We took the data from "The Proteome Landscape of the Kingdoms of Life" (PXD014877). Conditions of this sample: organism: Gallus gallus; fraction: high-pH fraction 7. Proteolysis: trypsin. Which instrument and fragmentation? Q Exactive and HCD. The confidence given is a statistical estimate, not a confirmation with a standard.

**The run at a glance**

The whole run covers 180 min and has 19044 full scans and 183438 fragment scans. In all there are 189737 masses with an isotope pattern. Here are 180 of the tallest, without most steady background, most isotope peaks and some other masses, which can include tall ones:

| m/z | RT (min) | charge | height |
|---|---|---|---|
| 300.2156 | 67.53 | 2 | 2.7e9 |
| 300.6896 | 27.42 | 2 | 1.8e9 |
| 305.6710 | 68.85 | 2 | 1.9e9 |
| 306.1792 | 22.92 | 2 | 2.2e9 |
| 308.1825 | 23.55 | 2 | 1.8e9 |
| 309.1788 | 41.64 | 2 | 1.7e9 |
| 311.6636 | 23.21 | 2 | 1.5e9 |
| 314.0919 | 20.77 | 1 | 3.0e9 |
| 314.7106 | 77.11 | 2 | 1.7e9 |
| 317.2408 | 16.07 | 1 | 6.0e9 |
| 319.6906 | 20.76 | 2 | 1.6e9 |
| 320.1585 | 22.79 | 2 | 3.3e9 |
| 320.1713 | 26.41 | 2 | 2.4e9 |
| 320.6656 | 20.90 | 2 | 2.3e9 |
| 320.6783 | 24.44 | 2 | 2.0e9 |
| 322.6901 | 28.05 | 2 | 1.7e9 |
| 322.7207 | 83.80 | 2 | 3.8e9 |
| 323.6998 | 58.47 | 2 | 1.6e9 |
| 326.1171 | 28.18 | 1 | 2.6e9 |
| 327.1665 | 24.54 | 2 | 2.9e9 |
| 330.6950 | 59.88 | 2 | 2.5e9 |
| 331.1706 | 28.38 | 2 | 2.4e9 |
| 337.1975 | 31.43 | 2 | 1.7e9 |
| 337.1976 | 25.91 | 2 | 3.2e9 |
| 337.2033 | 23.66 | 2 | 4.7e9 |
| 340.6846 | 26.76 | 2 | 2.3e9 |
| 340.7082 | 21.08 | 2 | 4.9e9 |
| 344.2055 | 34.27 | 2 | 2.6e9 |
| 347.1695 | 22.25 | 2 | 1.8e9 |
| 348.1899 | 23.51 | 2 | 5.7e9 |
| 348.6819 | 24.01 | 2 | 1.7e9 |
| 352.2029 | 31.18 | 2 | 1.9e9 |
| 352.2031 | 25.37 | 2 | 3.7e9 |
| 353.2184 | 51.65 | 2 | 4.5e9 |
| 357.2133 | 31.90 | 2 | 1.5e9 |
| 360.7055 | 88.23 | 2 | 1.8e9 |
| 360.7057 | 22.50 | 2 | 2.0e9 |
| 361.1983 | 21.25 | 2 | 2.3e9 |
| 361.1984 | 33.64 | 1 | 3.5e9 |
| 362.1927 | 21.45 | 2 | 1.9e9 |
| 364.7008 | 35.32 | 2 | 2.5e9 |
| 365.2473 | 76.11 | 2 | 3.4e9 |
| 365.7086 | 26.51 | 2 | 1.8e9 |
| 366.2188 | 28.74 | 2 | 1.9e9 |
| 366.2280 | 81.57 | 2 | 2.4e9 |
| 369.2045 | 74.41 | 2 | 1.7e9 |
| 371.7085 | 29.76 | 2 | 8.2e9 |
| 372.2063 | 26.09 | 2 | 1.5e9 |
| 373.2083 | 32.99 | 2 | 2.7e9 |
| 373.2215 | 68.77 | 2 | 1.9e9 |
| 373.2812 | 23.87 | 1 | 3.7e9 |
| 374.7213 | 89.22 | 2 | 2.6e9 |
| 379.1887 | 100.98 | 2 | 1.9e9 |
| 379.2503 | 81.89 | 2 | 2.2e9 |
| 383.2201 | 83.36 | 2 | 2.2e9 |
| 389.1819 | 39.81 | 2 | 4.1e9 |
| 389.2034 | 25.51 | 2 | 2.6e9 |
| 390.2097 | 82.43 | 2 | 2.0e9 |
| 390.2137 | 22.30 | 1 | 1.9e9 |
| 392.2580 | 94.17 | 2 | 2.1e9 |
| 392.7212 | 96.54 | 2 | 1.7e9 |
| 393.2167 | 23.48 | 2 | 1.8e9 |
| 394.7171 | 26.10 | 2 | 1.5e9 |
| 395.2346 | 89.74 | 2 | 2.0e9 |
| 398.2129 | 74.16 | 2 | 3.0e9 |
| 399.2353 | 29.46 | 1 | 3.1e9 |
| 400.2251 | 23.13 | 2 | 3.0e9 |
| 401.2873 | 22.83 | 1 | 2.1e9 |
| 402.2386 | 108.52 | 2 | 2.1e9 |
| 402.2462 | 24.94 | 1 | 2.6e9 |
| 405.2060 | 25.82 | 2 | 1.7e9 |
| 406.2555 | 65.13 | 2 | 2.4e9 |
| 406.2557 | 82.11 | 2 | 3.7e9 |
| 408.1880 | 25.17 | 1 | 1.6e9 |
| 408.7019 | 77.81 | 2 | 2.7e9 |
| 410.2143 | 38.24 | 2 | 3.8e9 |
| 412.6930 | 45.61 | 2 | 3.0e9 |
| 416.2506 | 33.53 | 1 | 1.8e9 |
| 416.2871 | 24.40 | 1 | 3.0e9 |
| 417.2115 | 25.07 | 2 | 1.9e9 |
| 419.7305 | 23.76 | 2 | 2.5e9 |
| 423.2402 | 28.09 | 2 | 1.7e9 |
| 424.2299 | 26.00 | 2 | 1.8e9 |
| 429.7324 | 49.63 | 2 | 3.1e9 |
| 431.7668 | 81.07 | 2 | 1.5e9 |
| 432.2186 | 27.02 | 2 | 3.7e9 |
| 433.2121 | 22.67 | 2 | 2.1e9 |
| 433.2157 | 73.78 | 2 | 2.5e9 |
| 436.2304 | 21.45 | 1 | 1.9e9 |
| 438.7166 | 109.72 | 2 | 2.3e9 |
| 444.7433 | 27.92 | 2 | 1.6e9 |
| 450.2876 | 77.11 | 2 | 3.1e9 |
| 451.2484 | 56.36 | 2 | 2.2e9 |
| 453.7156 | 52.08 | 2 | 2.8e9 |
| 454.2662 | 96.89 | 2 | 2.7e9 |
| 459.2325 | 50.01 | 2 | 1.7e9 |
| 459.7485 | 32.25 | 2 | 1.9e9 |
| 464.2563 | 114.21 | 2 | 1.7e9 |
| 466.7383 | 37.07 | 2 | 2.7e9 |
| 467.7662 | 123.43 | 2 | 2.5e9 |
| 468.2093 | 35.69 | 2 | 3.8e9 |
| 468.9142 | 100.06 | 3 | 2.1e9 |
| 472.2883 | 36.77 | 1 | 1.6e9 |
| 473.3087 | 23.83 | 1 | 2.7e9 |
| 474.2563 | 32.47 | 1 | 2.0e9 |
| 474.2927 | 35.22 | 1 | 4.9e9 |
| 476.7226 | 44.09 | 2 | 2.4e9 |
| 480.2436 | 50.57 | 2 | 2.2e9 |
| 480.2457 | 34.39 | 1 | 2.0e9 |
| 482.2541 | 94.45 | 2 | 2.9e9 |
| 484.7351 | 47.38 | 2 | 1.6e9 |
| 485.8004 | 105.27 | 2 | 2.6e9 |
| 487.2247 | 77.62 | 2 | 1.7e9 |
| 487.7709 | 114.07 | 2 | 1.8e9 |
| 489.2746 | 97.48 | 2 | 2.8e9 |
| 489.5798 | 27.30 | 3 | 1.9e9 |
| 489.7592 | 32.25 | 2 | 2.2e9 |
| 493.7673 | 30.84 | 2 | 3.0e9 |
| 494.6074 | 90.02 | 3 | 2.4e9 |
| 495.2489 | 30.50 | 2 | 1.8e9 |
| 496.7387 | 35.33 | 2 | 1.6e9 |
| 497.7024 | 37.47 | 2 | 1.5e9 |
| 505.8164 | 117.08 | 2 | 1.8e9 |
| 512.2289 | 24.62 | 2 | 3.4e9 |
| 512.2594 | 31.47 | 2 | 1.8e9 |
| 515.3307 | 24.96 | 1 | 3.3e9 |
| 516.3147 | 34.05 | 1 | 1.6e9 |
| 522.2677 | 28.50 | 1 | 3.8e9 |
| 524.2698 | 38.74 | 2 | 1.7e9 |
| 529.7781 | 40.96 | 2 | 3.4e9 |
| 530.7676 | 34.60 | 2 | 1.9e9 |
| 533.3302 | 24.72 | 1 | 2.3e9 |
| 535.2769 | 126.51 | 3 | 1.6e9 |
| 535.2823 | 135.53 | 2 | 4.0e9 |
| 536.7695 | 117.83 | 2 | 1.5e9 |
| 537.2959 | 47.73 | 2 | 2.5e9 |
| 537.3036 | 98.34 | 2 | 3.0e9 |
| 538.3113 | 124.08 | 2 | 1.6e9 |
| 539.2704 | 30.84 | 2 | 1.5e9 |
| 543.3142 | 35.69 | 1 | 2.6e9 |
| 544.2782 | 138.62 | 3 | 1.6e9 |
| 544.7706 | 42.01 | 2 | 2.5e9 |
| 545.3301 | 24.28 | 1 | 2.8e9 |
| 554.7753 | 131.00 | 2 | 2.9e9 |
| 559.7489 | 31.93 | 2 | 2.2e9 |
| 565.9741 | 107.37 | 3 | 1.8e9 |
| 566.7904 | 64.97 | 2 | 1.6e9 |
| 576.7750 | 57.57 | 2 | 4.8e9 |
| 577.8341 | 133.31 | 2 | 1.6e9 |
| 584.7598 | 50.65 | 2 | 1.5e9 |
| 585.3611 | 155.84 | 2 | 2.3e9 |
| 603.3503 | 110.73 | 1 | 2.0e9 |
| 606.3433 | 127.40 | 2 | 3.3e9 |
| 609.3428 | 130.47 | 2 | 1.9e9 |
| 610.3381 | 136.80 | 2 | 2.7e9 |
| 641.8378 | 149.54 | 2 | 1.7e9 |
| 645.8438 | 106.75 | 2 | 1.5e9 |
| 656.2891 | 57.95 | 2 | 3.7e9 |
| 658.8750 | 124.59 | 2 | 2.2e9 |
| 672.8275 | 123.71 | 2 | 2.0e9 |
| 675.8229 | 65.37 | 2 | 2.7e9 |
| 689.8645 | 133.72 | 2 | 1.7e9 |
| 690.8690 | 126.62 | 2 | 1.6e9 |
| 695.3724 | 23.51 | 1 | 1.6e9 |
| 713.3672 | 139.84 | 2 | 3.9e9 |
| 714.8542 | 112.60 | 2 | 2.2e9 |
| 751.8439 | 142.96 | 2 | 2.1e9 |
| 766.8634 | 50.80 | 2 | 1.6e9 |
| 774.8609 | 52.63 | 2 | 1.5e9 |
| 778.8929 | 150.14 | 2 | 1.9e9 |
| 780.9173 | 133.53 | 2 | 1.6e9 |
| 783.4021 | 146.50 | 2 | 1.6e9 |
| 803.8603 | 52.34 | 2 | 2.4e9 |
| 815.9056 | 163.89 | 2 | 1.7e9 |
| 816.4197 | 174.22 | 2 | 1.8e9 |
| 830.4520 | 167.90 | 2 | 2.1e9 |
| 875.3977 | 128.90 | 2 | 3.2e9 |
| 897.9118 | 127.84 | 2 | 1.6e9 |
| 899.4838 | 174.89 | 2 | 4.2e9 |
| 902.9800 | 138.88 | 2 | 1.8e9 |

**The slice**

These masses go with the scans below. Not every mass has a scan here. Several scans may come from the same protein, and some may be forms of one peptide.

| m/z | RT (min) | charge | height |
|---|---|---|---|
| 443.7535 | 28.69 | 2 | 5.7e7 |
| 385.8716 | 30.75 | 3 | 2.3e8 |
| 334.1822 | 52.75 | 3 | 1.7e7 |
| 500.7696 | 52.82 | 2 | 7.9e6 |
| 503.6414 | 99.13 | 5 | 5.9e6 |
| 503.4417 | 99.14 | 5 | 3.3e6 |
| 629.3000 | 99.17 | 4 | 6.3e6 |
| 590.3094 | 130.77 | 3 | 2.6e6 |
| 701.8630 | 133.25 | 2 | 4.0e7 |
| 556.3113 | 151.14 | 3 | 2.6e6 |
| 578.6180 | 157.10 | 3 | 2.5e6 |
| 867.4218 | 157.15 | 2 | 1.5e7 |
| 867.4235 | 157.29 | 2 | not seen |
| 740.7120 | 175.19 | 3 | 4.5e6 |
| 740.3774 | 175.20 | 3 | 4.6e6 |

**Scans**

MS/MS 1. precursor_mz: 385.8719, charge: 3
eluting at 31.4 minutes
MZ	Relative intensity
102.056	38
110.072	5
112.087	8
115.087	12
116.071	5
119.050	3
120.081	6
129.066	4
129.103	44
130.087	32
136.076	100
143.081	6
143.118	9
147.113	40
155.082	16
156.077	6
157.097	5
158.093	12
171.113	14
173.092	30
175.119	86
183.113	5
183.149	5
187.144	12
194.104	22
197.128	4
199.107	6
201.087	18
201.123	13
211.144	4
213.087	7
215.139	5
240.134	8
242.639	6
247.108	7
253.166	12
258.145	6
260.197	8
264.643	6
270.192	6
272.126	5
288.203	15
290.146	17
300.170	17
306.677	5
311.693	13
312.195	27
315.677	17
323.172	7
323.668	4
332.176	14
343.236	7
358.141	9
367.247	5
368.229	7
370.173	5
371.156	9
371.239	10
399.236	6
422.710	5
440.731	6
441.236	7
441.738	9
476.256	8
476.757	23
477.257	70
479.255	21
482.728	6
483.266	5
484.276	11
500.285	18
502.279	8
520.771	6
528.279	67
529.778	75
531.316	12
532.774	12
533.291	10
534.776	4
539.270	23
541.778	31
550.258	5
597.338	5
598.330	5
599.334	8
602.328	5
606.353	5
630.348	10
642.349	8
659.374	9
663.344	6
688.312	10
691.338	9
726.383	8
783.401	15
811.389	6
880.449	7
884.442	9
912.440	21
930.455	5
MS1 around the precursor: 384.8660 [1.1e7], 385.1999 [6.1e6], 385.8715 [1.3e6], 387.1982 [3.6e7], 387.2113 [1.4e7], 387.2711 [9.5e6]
Interpreted peaks: 147.11 [y1], 484.28 [b4], 598.33 [b5], 726.38 [b6], 783.40 [b7], 880.45 [b8], 129.10 [y1-H2O], 130.09 [y1-NH3], 258.15 [y2-H2O], 102.06 [immonium E]
Possible peptides:
* QLLENQGPEK: 60%
Protein: Msx2-interacting protein (Spen, Q62504, Mus musculus), if the peptide is right

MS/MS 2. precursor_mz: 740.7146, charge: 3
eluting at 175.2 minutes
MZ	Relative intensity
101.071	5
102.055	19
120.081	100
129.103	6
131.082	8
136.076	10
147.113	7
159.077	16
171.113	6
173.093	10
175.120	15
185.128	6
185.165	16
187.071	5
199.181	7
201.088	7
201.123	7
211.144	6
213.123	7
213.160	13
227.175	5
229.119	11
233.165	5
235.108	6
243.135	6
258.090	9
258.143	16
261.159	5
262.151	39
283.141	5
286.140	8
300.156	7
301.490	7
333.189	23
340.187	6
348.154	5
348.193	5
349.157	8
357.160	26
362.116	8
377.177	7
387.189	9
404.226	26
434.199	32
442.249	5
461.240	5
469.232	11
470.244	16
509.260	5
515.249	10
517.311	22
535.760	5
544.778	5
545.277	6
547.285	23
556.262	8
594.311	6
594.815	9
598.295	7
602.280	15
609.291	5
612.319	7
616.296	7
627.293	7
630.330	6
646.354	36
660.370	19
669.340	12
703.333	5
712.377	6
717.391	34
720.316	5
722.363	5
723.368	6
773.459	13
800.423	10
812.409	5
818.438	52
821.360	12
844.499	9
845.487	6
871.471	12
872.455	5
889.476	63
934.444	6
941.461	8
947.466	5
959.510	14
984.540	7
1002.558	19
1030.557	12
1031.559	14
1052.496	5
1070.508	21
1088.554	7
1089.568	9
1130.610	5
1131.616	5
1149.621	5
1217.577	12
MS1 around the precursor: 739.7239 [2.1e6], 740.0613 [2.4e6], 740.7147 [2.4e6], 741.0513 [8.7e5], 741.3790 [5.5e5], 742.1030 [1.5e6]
Interpreted peaks: 175.12 [y1], 333.19 [y3], 404.23 [y4], 517.31 [y5], 646.35 [y6], 717.39 [y7], 818.44 [y8], 889.48 [y9], 1002.56 [y10], 1149.62 [y11], 159.08 [b2], 258.14 [b3], 387.19 [b4], 515.25 [b5], 602.28 [b6], 812.41 [b8], 941.46 [b9], 1070.51 [b10], 1217.58 [b11], 800.42 [y8-H2O], 871.47 [y9-H2O], 872.46 [y9-NH3], 984.54 [y10-H2O], 1131.62 [y11-H2O], 1052.50 [b10-H2O], 131.08 [a2], 171.11 [AV internal], 173.09 [AT internal], 185.13 [LA internal], 201.09 [AE internal], 201.12 [VE-CO internal], 211.14 [PL internal], 229.12 [VE internal], 233.17 [FL-CO internal], 243.14 [LE internal], 261.16 [FL internal], 300.16 [AVE internal], 340.19 [PLE internal], 461.24 [EFLA internal], 469.23 [PLEE internal], 616.30 [PLEEF internal], 101.07 [immonium Q], 102.06 [immonium E], 120.08 [immonium F]
Possible peptides:
* SAVEQSPLEEFLATAELAGTR at M+1: 99%
Protein: Large subunit GTPase 1 homolog (LSG1, Q5ZJD3)

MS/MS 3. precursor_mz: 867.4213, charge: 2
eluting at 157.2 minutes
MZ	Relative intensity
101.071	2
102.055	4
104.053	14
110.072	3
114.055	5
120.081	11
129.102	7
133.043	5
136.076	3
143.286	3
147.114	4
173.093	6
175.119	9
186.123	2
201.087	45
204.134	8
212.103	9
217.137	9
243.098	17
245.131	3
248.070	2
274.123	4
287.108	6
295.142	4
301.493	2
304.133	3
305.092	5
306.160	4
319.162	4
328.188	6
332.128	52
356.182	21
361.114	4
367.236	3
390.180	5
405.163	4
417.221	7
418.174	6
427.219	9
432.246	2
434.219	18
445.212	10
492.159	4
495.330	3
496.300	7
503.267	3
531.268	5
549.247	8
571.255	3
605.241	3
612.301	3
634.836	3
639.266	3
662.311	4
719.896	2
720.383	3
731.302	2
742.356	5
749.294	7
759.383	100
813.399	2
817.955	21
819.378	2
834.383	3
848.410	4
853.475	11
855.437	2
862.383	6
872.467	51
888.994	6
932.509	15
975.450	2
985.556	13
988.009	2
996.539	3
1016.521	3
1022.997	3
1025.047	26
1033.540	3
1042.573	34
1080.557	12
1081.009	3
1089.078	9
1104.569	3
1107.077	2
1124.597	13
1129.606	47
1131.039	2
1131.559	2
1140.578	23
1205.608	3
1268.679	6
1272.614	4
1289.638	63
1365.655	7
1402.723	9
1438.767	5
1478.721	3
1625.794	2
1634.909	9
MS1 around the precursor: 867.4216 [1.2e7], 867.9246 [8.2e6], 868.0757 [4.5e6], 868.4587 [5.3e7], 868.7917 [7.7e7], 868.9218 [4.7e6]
Interpreted peaks: 175.12 [y1], 306.16 [y2], 434.22 [y3], 549.25 [y4], 759.38 [y6], 872.47 [y7], 985.56 [y8], 1042.57 [y9], 1129.61 [y10], 1289.64 [y11], 1402.72 [y12], 201.09 [b2], 332.13 [b3], 445.21 [b4], 605.24 [b5], 749.29 [b7], 862.38 [b8], 742.36 [y6-NH3], 855.44 [y7-NH3], 1272.61 [y11-NH3], 173.09 [a2], 304.13 [a3], 834.38 [a8], 217.14 [MI-CO internal], 245.13 [MI internal], 248.07 [C[Carbamidomethyl]S internal], 274.12 [IC[Carbamidomethyl] internal], 305.09 [C[Carbamidomethyl]SG internal], 405.16 [MIC[Carbamidomethyl] internal], 418.17 [IC[Carbamidomethyl]SG internal], 101.07 [immonium Q], 102.06 [immonium E], 104.05 [immonium M], 133.04 [immonium C(cam)]
Possible peptides:
* AEMIC[Carbamidomethyl]SGILPIDQMR: 99%
Protein: Large subunit GTPase 1 homolog (LSG1, Q5ZJD3)

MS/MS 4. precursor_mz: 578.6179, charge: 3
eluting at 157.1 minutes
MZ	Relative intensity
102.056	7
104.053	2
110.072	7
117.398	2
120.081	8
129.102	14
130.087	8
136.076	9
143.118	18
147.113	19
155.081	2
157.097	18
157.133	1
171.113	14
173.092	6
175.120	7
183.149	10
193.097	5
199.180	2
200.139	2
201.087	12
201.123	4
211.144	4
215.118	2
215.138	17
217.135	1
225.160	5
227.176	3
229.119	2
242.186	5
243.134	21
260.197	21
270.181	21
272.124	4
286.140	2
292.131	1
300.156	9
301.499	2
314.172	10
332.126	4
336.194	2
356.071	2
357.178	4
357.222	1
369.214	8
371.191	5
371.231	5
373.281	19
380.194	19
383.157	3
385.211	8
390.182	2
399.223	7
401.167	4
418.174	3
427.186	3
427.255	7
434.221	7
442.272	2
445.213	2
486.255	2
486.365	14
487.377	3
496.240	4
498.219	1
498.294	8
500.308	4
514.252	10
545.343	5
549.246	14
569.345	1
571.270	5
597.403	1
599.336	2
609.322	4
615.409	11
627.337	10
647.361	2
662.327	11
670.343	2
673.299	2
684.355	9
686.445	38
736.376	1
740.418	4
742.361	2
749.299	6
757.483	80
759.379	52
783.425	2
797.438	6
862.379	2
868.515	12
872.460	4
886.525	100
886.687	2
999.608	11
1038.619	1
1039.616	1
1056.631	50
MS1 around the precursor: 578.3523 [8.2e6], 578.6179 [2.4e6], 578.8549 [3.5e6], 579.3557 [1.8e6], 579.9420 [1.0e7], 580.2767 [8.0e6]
The same neutral mass as scan 3, at another charge and at about the same time. Shared peaks include scan 3's b4, b7, b8, y1, y3, y4, y6 and y7.
Interpreted peaks: 175.12 [y1], 434.22 [y3], 549.25 [y4], 662.33 [y5], 759.38 [y6], 380.19 [y6^2+], 872.46 [y7], 201.09 [b2], 332.13 [b3], 445.21 [b4], 749.30 [b7], 862.38 [b8], 742.36 [y6-NH3], 371.19 [y6-H2O^2+], 173.09 [a2], 102.06 [immonium E], 104.05 [immonium M]
Possible peptides:
* AEMIC[Carbamidomethyl]SGILPIDQMR: 99%
Protein: Large subunit GTPase 1 homolog (LSG1, Q5ZJD3)
Likely also present: VGIEAAEILLK (2+), giving 147.11 [y1], 157.10 [b2], 260.20 [y2], 270.18 [b3], 373.28 [y3], 399.22 [b4], 486.37 [y4], 615.41 [y5], 670.34 [b7], 686.45 [y6], 757.48 [y7], 783.43 [b8], 886.53 [y8], 999.61 [y9], 1056.63 [y10]

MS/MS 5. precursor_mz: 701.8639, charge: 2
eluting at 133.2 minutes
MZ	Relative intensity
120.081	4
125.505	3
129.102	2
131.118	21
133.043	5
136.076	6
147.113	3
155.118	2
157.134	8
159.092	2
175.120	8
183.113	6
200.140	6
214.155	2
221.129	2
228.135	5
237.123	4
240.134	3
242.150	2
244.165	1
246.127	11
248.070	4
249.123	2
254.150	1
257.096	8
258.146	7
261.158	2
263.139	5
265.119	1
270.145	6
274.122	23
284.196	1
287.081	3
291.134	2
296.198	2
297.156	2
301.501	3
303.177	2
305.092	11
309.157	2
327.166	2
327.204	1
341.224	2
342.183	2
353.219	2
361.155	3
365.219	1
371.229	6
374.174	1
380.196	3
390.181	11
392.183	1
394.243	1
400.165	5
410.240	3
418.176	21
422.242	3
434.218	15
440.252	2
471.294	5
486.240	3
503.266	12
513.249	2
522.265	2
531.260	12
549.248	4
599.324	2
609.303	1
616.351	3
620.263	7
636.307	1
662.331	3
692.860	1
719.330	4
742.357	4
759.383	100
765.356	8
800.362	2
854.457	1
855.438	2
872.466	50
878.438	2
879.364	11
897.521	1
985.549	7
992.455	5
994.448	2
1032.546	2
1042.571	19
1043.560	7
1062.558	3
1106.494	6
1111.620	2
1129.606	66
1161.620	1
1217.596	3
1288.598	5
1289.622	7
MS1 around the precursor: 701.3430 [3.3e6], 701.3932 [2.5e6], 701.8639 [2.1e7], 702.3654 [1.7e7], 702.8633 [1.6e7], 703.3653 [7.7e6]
Compared with scan 3, this peptide measures about 331.11 Da lighter. The peaks in common include scan 3's y1, y3, y4, y6, y7, y8, y9 and y10. Shifted by that mass: that scan's b5 to 274.12 (b2 here), b7 to 418.18 (b4 here), b8 to 531.26 (b5 here).
Interpreted peaks: 175.12 [y1], 434.22 [y3], 549.25 [y4], 662.33 [y5], 759.38 [y6], 380.20 [y6^2+], 872.47 [y7], 985.55 [y8], 1042.57 [y9], 1129.61 [y10], 274.12 [b2], 361.16 [b3], 418.18 [b4], 531.26 [b5], 742.36 [y6-NH3], 854.46 [y7-H2O], 855.44 [y7-NH3], 400.17 [b4-H2O], 513.25 [b5-H2O], 246.13 [a2], 390.18 [a4], 503.27 [a5], 692.86 [prec-H2O^2+], 240.13 [SGI-H2O internal], 248.07 [C[Carbamidomethyl]S internal], 258.15 [SGI internal], 284.20 [GIL internal], 287.08 [C[Carbamidomethyl]SG-H2O internal], 305.09 [C[Carbamidomethyl]SG internal], 371.23 [SGIL internal], 133.04 [immonium C(cam)]
Possible peptides:
* IC[Carbamidomethyl]SGILPIDQMR: 99%
Protein: Large subunit GTPase 1 homolog (LSG1, Q5ZJD3)

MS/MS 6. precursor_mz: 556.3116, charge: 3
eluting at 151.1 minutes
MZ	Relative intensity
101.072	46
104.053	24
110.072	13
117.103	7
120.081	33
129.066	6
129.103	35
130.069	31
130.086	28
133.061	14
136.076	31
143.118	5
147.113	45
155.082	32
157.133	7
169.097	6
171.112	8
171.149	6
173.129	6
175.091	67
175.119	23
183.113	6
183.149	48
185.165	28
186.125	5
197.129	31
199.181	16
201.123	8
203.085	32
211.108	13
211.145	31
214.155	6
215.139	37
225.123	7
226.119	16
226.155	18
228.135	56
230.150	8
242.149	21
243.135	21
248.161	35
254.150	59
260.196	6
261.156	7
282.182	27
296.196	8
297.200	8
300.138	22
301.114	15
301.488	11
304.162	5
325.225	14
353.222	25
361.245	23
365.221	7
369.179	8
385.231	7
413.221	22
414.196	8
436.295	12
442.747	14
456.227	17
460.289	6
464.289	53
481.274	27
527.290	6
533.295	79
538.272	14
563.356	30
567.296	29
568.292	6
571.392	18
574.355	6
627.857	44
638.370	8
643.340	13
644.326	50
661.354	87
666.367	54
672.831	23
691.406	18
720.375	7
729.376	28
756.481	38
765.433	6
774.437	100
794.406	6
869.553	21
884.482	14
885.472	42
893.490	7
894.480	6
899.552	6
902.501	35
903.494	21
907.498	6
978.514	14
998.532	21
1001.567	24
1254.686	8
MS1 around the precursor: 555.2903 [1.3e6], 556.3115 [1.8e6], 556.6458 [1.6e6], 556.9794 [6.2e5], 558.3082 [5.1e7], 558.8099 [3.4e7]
Interpreted peaks: no assignments
Possible peptides: unassigned

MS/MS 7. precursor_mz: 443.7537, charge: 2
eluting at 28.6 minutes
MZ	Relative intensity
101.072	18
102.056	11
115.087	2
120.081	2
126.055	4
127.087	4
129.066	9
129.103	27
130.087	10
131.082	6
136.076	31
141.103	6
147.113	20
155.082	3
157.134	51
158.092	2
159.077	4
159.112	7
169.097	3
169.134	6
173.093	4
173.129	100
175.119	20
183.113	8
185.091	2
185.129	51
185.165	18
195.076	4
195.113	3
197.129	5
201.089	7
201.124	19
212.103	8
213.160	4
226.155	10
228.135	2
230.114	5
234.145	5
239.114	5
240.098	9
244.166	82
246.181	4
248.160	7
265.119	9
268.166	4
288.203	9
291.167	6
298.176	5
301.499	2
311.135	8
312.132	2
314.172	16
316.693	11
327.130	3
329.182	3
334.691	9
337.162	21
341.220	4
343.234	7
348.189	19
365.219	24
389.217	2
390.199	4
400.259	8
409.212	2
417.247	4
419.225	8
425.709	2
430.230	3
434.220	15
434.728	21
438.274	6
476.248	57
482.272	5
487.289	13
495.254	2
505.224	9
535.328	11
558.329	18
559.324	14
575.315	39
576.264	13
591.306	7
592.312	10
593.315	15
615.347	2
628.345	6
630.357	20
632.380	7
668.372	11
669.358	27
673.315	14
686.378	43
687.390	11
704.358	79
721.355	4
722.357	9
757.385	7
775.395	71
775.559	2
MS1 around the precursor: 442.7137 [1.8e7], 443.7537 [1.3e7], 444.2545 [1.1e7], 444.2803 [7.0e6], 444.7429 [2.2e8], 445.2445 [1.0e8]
Interpreted peaks: 147.11 [y1], 246.18 [y2], 343.23 [y3], 400.26 [y4], 487.29 [y5], 558.33 [y6], 686.38 [y7], 201.12 [b2], 329.18 [b3], 129.10 [y1-H2O], 130.09 [y1-NH3], 668.37 [y7-H2O], 669.36 [y7-NH3], 334.69 [y7-H2O^2+], 183.11 [b2-H2O], 173.13 [a2], 101.07 [immonium Q]
Possible peptides:
* TVQASGPVK: 99%
Protein: Large subunit GTPase 1 homolog (LSG1, Q5ZJD3)

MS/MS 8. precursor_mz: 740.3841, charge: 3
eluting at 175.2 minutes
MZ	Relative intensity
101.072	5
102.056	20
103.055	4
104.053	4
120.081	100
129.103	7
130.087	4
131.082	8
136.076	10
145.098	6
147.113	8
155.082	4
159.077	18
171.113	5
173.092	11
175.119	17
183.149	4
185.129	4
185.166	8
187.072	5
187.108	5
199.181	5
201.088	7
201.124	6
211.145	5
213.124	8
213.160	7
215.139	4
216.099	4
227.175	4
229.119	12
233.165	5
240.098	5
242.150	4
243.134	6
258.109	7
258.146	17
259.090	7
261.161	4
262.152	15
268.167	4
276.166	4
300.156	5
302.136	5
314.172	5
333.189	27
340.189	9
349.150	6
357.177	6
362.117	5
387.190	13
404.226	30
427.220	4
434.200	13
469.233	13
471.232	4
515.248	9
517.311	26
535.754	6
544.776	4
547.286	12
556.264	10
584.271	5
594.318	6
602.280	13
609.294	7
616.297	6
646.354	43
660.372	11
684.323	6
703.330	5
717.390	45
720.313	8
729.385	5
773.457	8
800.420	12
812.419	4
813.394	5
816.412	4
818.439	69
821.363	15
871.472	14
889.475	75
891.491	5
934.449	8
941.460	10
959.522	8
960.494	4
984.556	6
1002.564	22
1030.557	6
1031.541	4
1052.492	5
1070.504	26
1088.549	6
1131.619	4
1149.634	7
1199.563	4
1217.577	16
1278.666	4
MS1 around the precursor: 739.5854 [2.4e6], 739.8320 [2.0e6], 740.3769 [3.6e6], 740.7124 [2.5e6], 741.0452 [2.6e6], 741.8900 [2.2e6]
Interpreted peaks: 175.12 [y1], 276.17 [y2], 333.19 [y3], 404.23 [y4], 517.31 [y5], 646.35 [y6], 717.39 [y7], 818.44 [y8], 889.48 [y9], 1002.56 [y10], 1149.63 [y11], 1278.67 [y12], 159.08 [b2], 258.15 [b3], 387.19 [b4], 515.25 [b5], 602.28 [b6], 812.42 [b8], 941.46 [b9], 1070.50 [b10], 1217.58 [b11], 871.47 [y9-H2O], 984.56 [y10-H2O], 1131.62 [y11-H2O], 584.27 [b6-H2O], 1052.49 [b10-H2O], 1199.56 [b11-H2O], 131.08 [a2], 145.10 [AT-CO internal], 155.08 [AT-H2O internal], 171.11 [AV internal], 173.09 [AT internal], 183.15 [PL-CO internal], 185.13 [LA internal], 201.09 [AE internal], 201.12 [VE-CO internal], 211.15 [PL internal], 215.14 [LE-CO internal], 216.10 [QS internal], 229.12 [VE internal], 233.17 [FL-CO internal], 240.10 [EQ-H2O internal], 242.15 [LAG internal], 243.13 [LE internal], 258.11 [EQ internal], 261.16 [FL internal], 300.16 [AVE internal], 302.14 [TAE internal], 314.17 [AEL internal], 340.19 [PLE internal], 357.18 [VEQ internal], 427.22 [SPLE internal], 469.23 [PLEE internal], 616.30 [PLEEF internal], 729.39 [PLEEFL internal], 101.07 [immonium Q], 102.06 [immonium E], 120.08 [immonium F]
Possible peptides:
* SAVEQSPLEEFLATAELAGTR: 90%
Protein: Large subunit GTPase 1 homolog (LSG1, Q5ZJD3)
Likely also present: VLSTSTDLEAAVADALLLGDSR (3+), giving 213.16 [b2], 262.15 [y2], 434.20 [y4], 547.29 [y5], 660.37 [y6], 773.46 [y7], 959.52 [y9], 1030.56 [y10], 1088.55 [b11]

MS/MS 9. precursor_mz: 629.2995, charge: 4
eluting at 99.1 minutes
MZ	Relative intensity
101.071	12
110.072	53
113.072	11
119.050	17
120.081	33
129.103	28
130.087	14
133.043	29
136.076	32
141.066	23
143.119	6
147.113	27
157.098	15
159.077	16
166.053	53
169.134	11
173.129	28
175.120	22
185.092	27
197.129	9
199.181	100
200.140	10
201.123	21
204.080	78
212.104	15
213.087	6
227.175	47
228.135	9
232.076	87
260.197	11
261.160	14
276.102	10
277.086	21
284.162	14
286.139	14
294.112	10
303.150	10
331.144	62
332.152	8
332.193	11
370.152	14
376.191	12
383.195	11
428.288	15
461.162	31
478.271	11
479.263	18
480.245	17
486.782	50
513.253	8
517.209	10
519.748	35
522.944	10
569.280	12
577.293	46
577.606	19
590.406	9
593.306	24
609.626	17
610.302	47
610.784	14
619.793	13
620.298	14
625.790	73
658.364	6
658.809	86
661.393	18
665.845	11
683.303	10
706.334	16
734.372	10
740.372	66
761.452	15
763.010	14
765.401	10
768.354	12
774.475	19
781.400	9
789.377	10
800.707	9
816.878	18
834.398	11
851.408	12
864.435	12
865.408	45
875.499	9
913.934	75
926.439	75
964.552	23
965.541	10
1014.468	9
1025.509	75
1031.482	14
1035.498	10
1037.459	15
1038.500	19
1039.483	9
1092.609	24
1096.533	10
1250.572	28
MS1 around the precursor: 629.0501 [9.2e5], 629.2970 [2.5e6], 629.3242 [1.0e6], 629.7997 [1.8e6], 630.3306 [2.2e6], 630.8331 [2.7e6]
Interpreted peaks: 175.12 [y1], 569.28 [y4], 706.33 [y5], 834.40 [y6], 1038.50 [y8], 519.75 [y8^2+], 1250.57 [y10], 625.79 [y10^2+], 683.30 [y11^2+], 768.35 [y13^2+], 816.88 [y14^2+], 865.41 [y15^2+], 913.93 [y16^2+], 609.63 [y16^3+], 763.01 [y19^3+], 800.71 [y20^3+], 227.18 [b2], 1035.50 [b9], 199.18 [a2], 286.14 [GID internal], 383.20 [PGID internal], 461.16 [YC[Carbamidomethyl]H internal], 480.25 [PPGID internal], 101.07 [immonium Q], 110.07 [immonium H], 120.08 [immonium F], 133.04 [immonium C(cam)], 136.08 [immonium Y]
Possible peptides:
* LLYC[Carbamidomethyl]HPPPGIDPDGFQHQHER at M+1: 99%
Protein: Large subunit GTPase 1 homolog (LSG1, Q5ZJD3)

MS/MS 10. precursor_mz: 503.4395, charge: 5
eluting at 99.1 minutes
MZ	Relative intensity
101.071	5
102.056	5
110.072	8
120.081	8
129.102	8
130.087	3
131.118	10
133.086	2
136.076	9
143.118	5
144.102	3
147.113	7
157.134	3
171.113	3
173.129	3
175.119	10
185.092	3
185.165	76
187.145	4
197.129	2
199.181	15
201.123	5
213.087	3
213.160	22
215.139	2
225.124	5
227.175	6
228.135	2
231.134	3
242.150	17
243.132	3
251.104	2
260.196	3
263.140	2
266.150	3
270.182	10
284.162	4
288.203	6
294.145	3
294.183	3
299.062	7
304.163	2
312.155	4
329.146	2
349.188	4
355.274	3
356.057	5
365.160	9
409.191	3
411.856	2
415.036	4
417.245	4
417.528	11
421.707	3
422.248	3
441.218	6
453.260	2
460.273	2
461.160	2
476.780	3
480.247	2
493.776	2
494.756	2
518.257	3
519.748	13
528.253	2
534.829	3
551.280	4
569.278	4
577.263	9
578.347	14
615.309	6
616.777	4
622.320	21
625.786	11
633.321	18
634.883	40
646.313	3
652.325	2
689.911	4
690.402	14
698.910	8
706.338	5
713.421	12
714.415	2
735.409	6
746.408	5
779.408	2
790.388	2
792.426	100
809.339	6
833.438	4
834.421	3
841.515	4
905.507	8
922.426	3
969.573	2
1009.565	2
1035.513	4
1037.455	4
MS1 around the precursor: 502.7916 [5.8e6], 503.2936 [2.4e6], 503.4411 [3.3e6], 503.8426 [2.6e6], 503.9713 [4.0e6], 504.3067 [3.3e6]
Interpreted peaks: 175.12 [y1], 304.16 [y2], 441.22 [y3], 569.28 [y4], 706.34 [y5], 519.75 [y8^2+], 577.26 [y9^2+], 625.79 [y10^2+], 417.53 [y10^3+], 227.18 [b2], 1035.51 [b9], 518.26 [b9^2+], 409.19 [y6-NH3^2+], 616.78 [y10-H2O^2+], 199.18 [a2], 101.07 [immonium Q], 102.06 [immonium E], 110.07 [immonium H], 120.08 [immonium F], 136.08 [immonium Y]
Possible peptides:
* LLYC[Carbamidomethyl]HPPPGIDPDGFQHQHER: 99%
Protein: Large subunit GTPase 1 homolog (LSG1, Q5ZJD3)
Likely also present: VIGIAEQFK (2+), giving 147.11 [y1], 213.16 [b2], 270.18 [b3], 294.18 [y2], 551.28 [y4], 622.32 [y5], 735.41 [y6], 792.43 [y7], 905.51 [y8]

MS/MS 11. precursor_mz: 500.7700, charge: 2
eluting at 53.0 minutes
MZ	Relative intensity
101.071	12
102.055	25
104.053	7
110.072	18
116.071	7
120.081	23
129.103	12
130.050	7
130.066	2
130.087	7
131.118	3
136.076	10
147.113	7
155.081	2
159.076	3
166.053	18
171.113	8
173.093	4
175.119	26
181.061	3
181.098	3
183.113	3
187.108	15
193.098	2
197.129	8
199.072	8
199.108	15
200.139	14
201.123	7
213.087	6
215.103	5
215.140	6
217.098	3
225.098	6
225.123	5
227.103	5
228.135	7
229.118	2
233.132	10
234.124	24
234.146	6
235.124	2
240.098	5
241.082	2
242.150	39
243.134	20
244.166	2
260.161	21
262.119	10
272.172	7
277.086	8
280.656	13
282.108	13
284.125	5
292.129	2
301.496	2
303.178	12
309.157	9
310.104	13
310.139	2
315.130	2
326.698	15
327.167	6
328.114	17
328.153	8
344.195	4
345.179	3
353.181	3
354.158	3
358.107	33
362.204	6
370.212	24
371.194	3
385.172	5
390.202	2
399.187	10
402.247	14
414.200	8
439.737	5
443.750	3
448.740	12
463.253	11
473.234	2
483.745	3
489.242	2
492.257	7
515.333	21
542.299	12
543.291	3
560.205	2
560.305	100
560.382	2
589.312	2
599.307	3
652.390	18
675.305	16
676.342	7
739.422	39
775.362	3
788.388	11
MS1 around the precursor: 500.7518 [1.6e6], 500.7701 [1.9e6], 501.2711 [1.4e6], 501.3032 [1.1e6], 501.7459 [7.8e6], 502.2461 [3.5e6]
Interpreted peaks: 175.12 [y1], 303.18 [y2], 402.25 [y3], 515.33 [y4], 652.39 [y5], 326.70 [y5^2+], 739.42 [y6], 370.21 [y6^2+], 443.75 [y7^2+], 262.12 [b2], 234.12 [a2], 492.26 [prec-NH3^2+], 101.07 [immonium Q], 110.07 [immonium H], 120.08 [immonium F]
Possible peptides:
* NFSHLVQR: 99%
Protein: Large subunit GTPase 1 homolog (LSG1, Q5ZJD3)

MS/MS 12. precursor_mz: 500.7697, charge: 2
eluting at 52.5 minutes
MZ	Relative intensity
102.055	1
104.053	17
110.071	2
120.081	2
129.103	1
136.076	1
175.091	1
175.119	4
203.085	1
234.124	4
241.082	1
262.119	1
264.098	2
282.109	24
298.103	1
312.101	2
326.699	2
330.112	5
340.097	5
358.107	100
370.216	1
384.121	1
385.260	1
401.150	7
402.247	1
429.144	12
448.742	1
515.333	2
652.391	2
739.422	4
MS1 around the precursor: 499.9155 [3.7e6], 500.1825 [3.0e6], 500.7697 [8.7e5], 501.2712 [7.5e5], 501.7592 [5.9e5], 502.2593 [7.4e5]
Same precursor as scan 11. Recurring here: that scan's b2, y1, y3, y4, y5, y5^2+, y6 and y6^2+.
Interpreted peaks: 175.12 [y1], 402.25 [y3], 515.33 [y4], 652.39 [y5], 326.70 [y5^2+], 739.42 [y6], 370.22 [y6^2+], 262.12 [b2], 234.12 [a2], 110.07 [immonium H], 120.08 [immonium F]
Possible peptides:
* NFSHLVQR: 90%
Protein: Large subunit GTPase 1 homolog (LSG1, Q5ZJD3)

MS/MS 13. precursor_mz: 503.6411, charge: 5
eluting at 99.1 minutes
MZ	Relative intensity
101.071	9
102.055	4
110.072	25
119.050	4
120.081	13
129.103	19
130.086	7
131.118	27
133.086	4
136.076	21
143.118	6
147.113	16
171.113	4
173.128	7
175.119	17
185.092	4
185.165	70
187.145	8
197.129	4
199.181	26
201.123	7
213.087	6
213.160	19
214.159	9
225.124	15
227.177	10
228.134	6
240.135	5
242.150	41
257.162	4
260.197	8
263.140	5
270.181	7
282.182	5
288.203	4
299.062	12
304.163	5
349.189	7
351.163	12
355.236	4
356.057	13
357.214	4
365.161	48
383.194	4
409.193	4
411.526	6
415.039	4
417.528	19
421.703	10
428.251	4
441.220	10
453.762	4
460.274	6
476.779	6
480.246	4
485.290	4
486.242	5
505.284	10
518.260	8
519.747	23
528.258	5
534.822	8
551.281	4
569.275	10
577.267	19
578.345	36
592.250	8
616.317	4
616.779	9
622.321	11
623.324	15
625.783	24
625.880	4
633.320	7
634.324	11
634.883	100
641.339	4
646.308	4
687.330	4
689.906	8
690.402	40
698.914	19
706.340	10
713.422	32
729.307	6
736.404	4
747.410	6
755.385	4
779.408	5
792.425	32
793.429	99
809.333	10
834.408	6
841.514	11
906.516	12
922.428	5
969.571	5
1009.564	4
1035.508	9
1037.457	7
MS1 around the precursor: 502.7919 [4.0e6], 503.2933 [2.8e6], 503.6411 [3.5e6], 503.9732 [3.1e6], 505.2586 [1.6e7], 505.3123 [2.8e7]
Interpreted peaks: 175.12 [y1], 304.16 [y2], 441.22 [y3], 569.28 [y4], 706.34 [y5], 834.41 [y6], 519.75 [y8^2+], 577.27 [y9^2+], 625.78 [y10^2+], 417.53 [y10^3+], 227.18 [b2], 687.33 [b5], 1035.51 [b9], 518.26 [b9^2+], 409.19 [y6-NH3^2+], 616.78 [y10-H2O^2+], 199.18 [a2], 349.19 [PPPG internal], 383.19 [PGID internal], 480.25 [PPGID internal], 101.07 [immonium Q], 102.06 [immonium E], 110.07 [immonium H], 120.08 [immonium F], 136.08 [immonium Y]
Possible peptides:
* LLYC[Carbamidomethyl]HPPPGIDPDGFQHQHER at M+1: 99%
Protein: Large subunit GTPase 1 homolog (LSG1, Q5ZJD3)

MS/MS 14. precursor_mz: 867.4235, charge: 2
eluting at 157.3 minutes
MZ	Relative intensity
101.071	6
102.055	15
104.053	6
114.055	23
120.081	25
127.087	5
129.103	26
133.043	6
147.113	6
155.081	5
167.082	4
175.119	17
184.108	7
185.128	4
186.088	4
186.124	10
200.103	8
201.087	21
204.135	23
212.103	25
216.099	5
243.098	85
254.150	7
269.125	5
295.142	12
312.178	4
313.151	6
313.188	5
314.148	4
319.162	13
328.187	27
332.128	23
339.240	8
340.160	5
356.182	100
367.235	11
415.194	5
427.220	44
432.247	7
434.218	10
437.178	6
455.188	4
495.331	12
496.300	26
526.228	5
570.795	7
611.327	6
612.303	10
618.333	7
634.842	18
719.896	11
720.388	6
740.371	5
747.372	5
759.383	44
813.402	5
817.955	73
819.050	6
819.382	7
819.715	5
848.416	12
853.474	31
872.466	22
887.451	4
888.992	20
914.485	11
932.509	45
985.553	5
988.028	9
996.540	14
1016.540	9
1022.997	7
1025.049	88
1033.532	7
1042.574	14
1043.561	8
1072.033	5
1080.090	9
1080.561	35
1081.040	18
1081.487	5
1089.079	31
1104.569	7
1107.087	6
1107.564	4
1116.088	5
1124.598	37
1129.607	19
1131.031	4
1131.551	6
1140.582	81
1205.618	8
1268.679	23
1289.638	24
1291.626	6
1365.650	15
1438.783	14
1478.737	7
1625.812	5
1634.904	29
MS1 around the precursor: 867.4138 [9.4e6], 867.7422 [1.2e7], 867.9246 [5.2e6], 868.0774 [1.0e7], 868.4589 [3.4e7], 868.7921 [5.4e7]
Same neutral mass as scan 4, at another charge and at about the same time. Recurring here: that scan's b2, b3, y1, y3, y6 and y7.
Interpreted peaks: 175.12 [y1], 434.22 [y3], 759.38 [y6], 872.47 [y7], 985.55 [y8], 1042.57 [y9], 1129.61 [y10], 1289.64 [y11], 201.09 [b2], 332.13 [b3], 101.07 [immonium Q], 102.06 [immonium E], 104.05 [immonium M], 133.04 [immonium C(cam)]
Possible peptides:
* AEMIC[Carbamidomethyl]SGILPIDQMR: 90%
Protein: Large subunit GTPase 1 homolog (LSG1, Q5ZJD3)

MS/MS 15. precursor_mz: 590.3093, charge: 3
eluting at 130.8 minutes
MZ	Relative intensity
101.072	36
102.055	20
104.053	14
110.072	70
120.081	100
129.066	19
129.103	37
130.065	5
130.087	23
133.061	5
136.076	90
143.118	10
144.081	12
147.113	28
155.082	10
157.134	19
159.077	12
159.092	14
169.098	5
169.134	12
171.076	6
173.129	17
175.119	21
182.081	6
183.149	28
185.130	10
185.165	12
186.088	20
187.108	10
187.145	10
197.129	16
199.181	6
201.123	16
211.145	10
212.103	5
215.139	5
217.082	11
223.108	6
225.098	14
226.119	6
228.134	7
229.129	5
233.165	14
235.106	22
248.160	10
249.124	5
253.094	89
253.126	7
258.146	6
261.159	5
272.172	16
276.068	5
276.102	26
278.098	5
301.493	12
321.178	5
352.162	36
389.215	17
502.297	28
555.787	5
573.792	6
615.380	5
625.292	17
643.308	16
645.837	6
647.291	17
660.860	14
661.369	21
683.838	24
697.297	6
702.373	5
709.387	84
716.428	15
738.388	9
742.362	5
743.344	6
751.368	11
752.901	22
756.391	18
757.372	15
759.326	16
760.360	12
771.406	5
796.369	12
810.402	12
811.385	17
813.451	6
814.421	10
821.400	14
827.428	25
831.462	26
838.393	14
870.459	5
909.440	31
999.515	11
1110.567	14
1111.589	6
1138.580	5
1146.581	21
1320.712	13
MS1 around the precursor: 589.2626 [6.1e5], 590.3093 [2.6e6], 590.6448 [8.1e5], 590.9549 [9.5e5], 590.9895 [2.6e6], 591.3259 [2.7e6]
Interpreted peaks: 175.12 [y1], 272.17 [y2], 811.39 [y6], 1110.57 [y9], 555.79 [y9^2+], 1320.71 [y11], 660.86 [y11^2+], 709.39 [y12^2+], 253.09 [b2], 352.16 [b3], 321.18 [b6-H2O^2+], 683.84 [b12-H2O^2+], 225.10 [a2], 110.07 [immonium H]
Possible peptides:
* DHVPPISLVC[Carbamidomethyl]Q[Deamidated]HIPR: 95%
Protein: Large subunit GTPase 1 homolog (LSG1, Q5ZJD3)

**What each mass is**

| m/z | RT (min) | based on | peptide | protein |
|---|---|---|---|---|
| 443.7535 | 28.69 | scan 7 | TVQASGPVK | LSG1 |
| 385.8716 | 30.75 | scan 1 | QLLENQGPEK (uncertain) | Spen, if the peptide is right |
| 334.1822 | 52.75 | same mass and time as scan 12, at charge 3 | NFSHLVQR | LSG1 |
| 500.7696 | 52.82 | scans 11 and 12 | NFSHLVQR | LSG1 |
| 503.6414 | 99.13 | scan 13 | LLYC[Carbamidomethyl]HPPPGIDPDGFQHQHER at M+1 | LSG1 |
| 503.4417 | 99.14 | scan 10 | LLYC[Carbamidomethyl]HPPPGIDPDGFQHQHER | LSG1 |
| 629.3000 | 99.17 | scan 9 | LLYC[Carbamidomethyl]HPPPGIDPDGFQHQHER at M+1 | LSG1 |
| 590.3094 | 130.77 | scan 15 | DHVPPISLVC[Carbamidomethyl]Q[Deamidated]HIPR | LSG1 |
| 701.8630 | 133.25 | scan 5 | IC[Carbamidomethyl]SGILPIDQMR | LSG1 |
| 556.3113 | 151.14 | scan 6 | no label | - |
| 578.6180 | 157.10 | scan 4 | AEMIC[Carbamidomethyl]SGILPIDQMR | LSG1 |
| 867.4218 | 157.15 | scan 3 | AEMIC[Carbamidomethyl]SGILPIDQMR | LSG1 |
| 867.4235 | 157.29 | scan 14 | AEMIC[Carbamidomethyl]SGILPIDQMR | LSG1 |
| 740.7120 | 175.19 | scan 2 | SAVEQSPLEEFLATAELAGTR at M+1 | LSG1 |
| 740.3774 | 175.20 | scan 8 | SAVEQSPLEEFLATAELAGTR | LSG1 |

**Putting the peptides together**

- Scans 2, 3, 4, 5, 7, 8, 9, 10, 11, 12, 13, 14 and 15: 7 peptides of Large subunit GTPase 1 homolog (LSG1, Q5ZJD3). These scans cover residues 43-63, 354-361, 446-475, 539-559 and 565-573 of its 653 residues.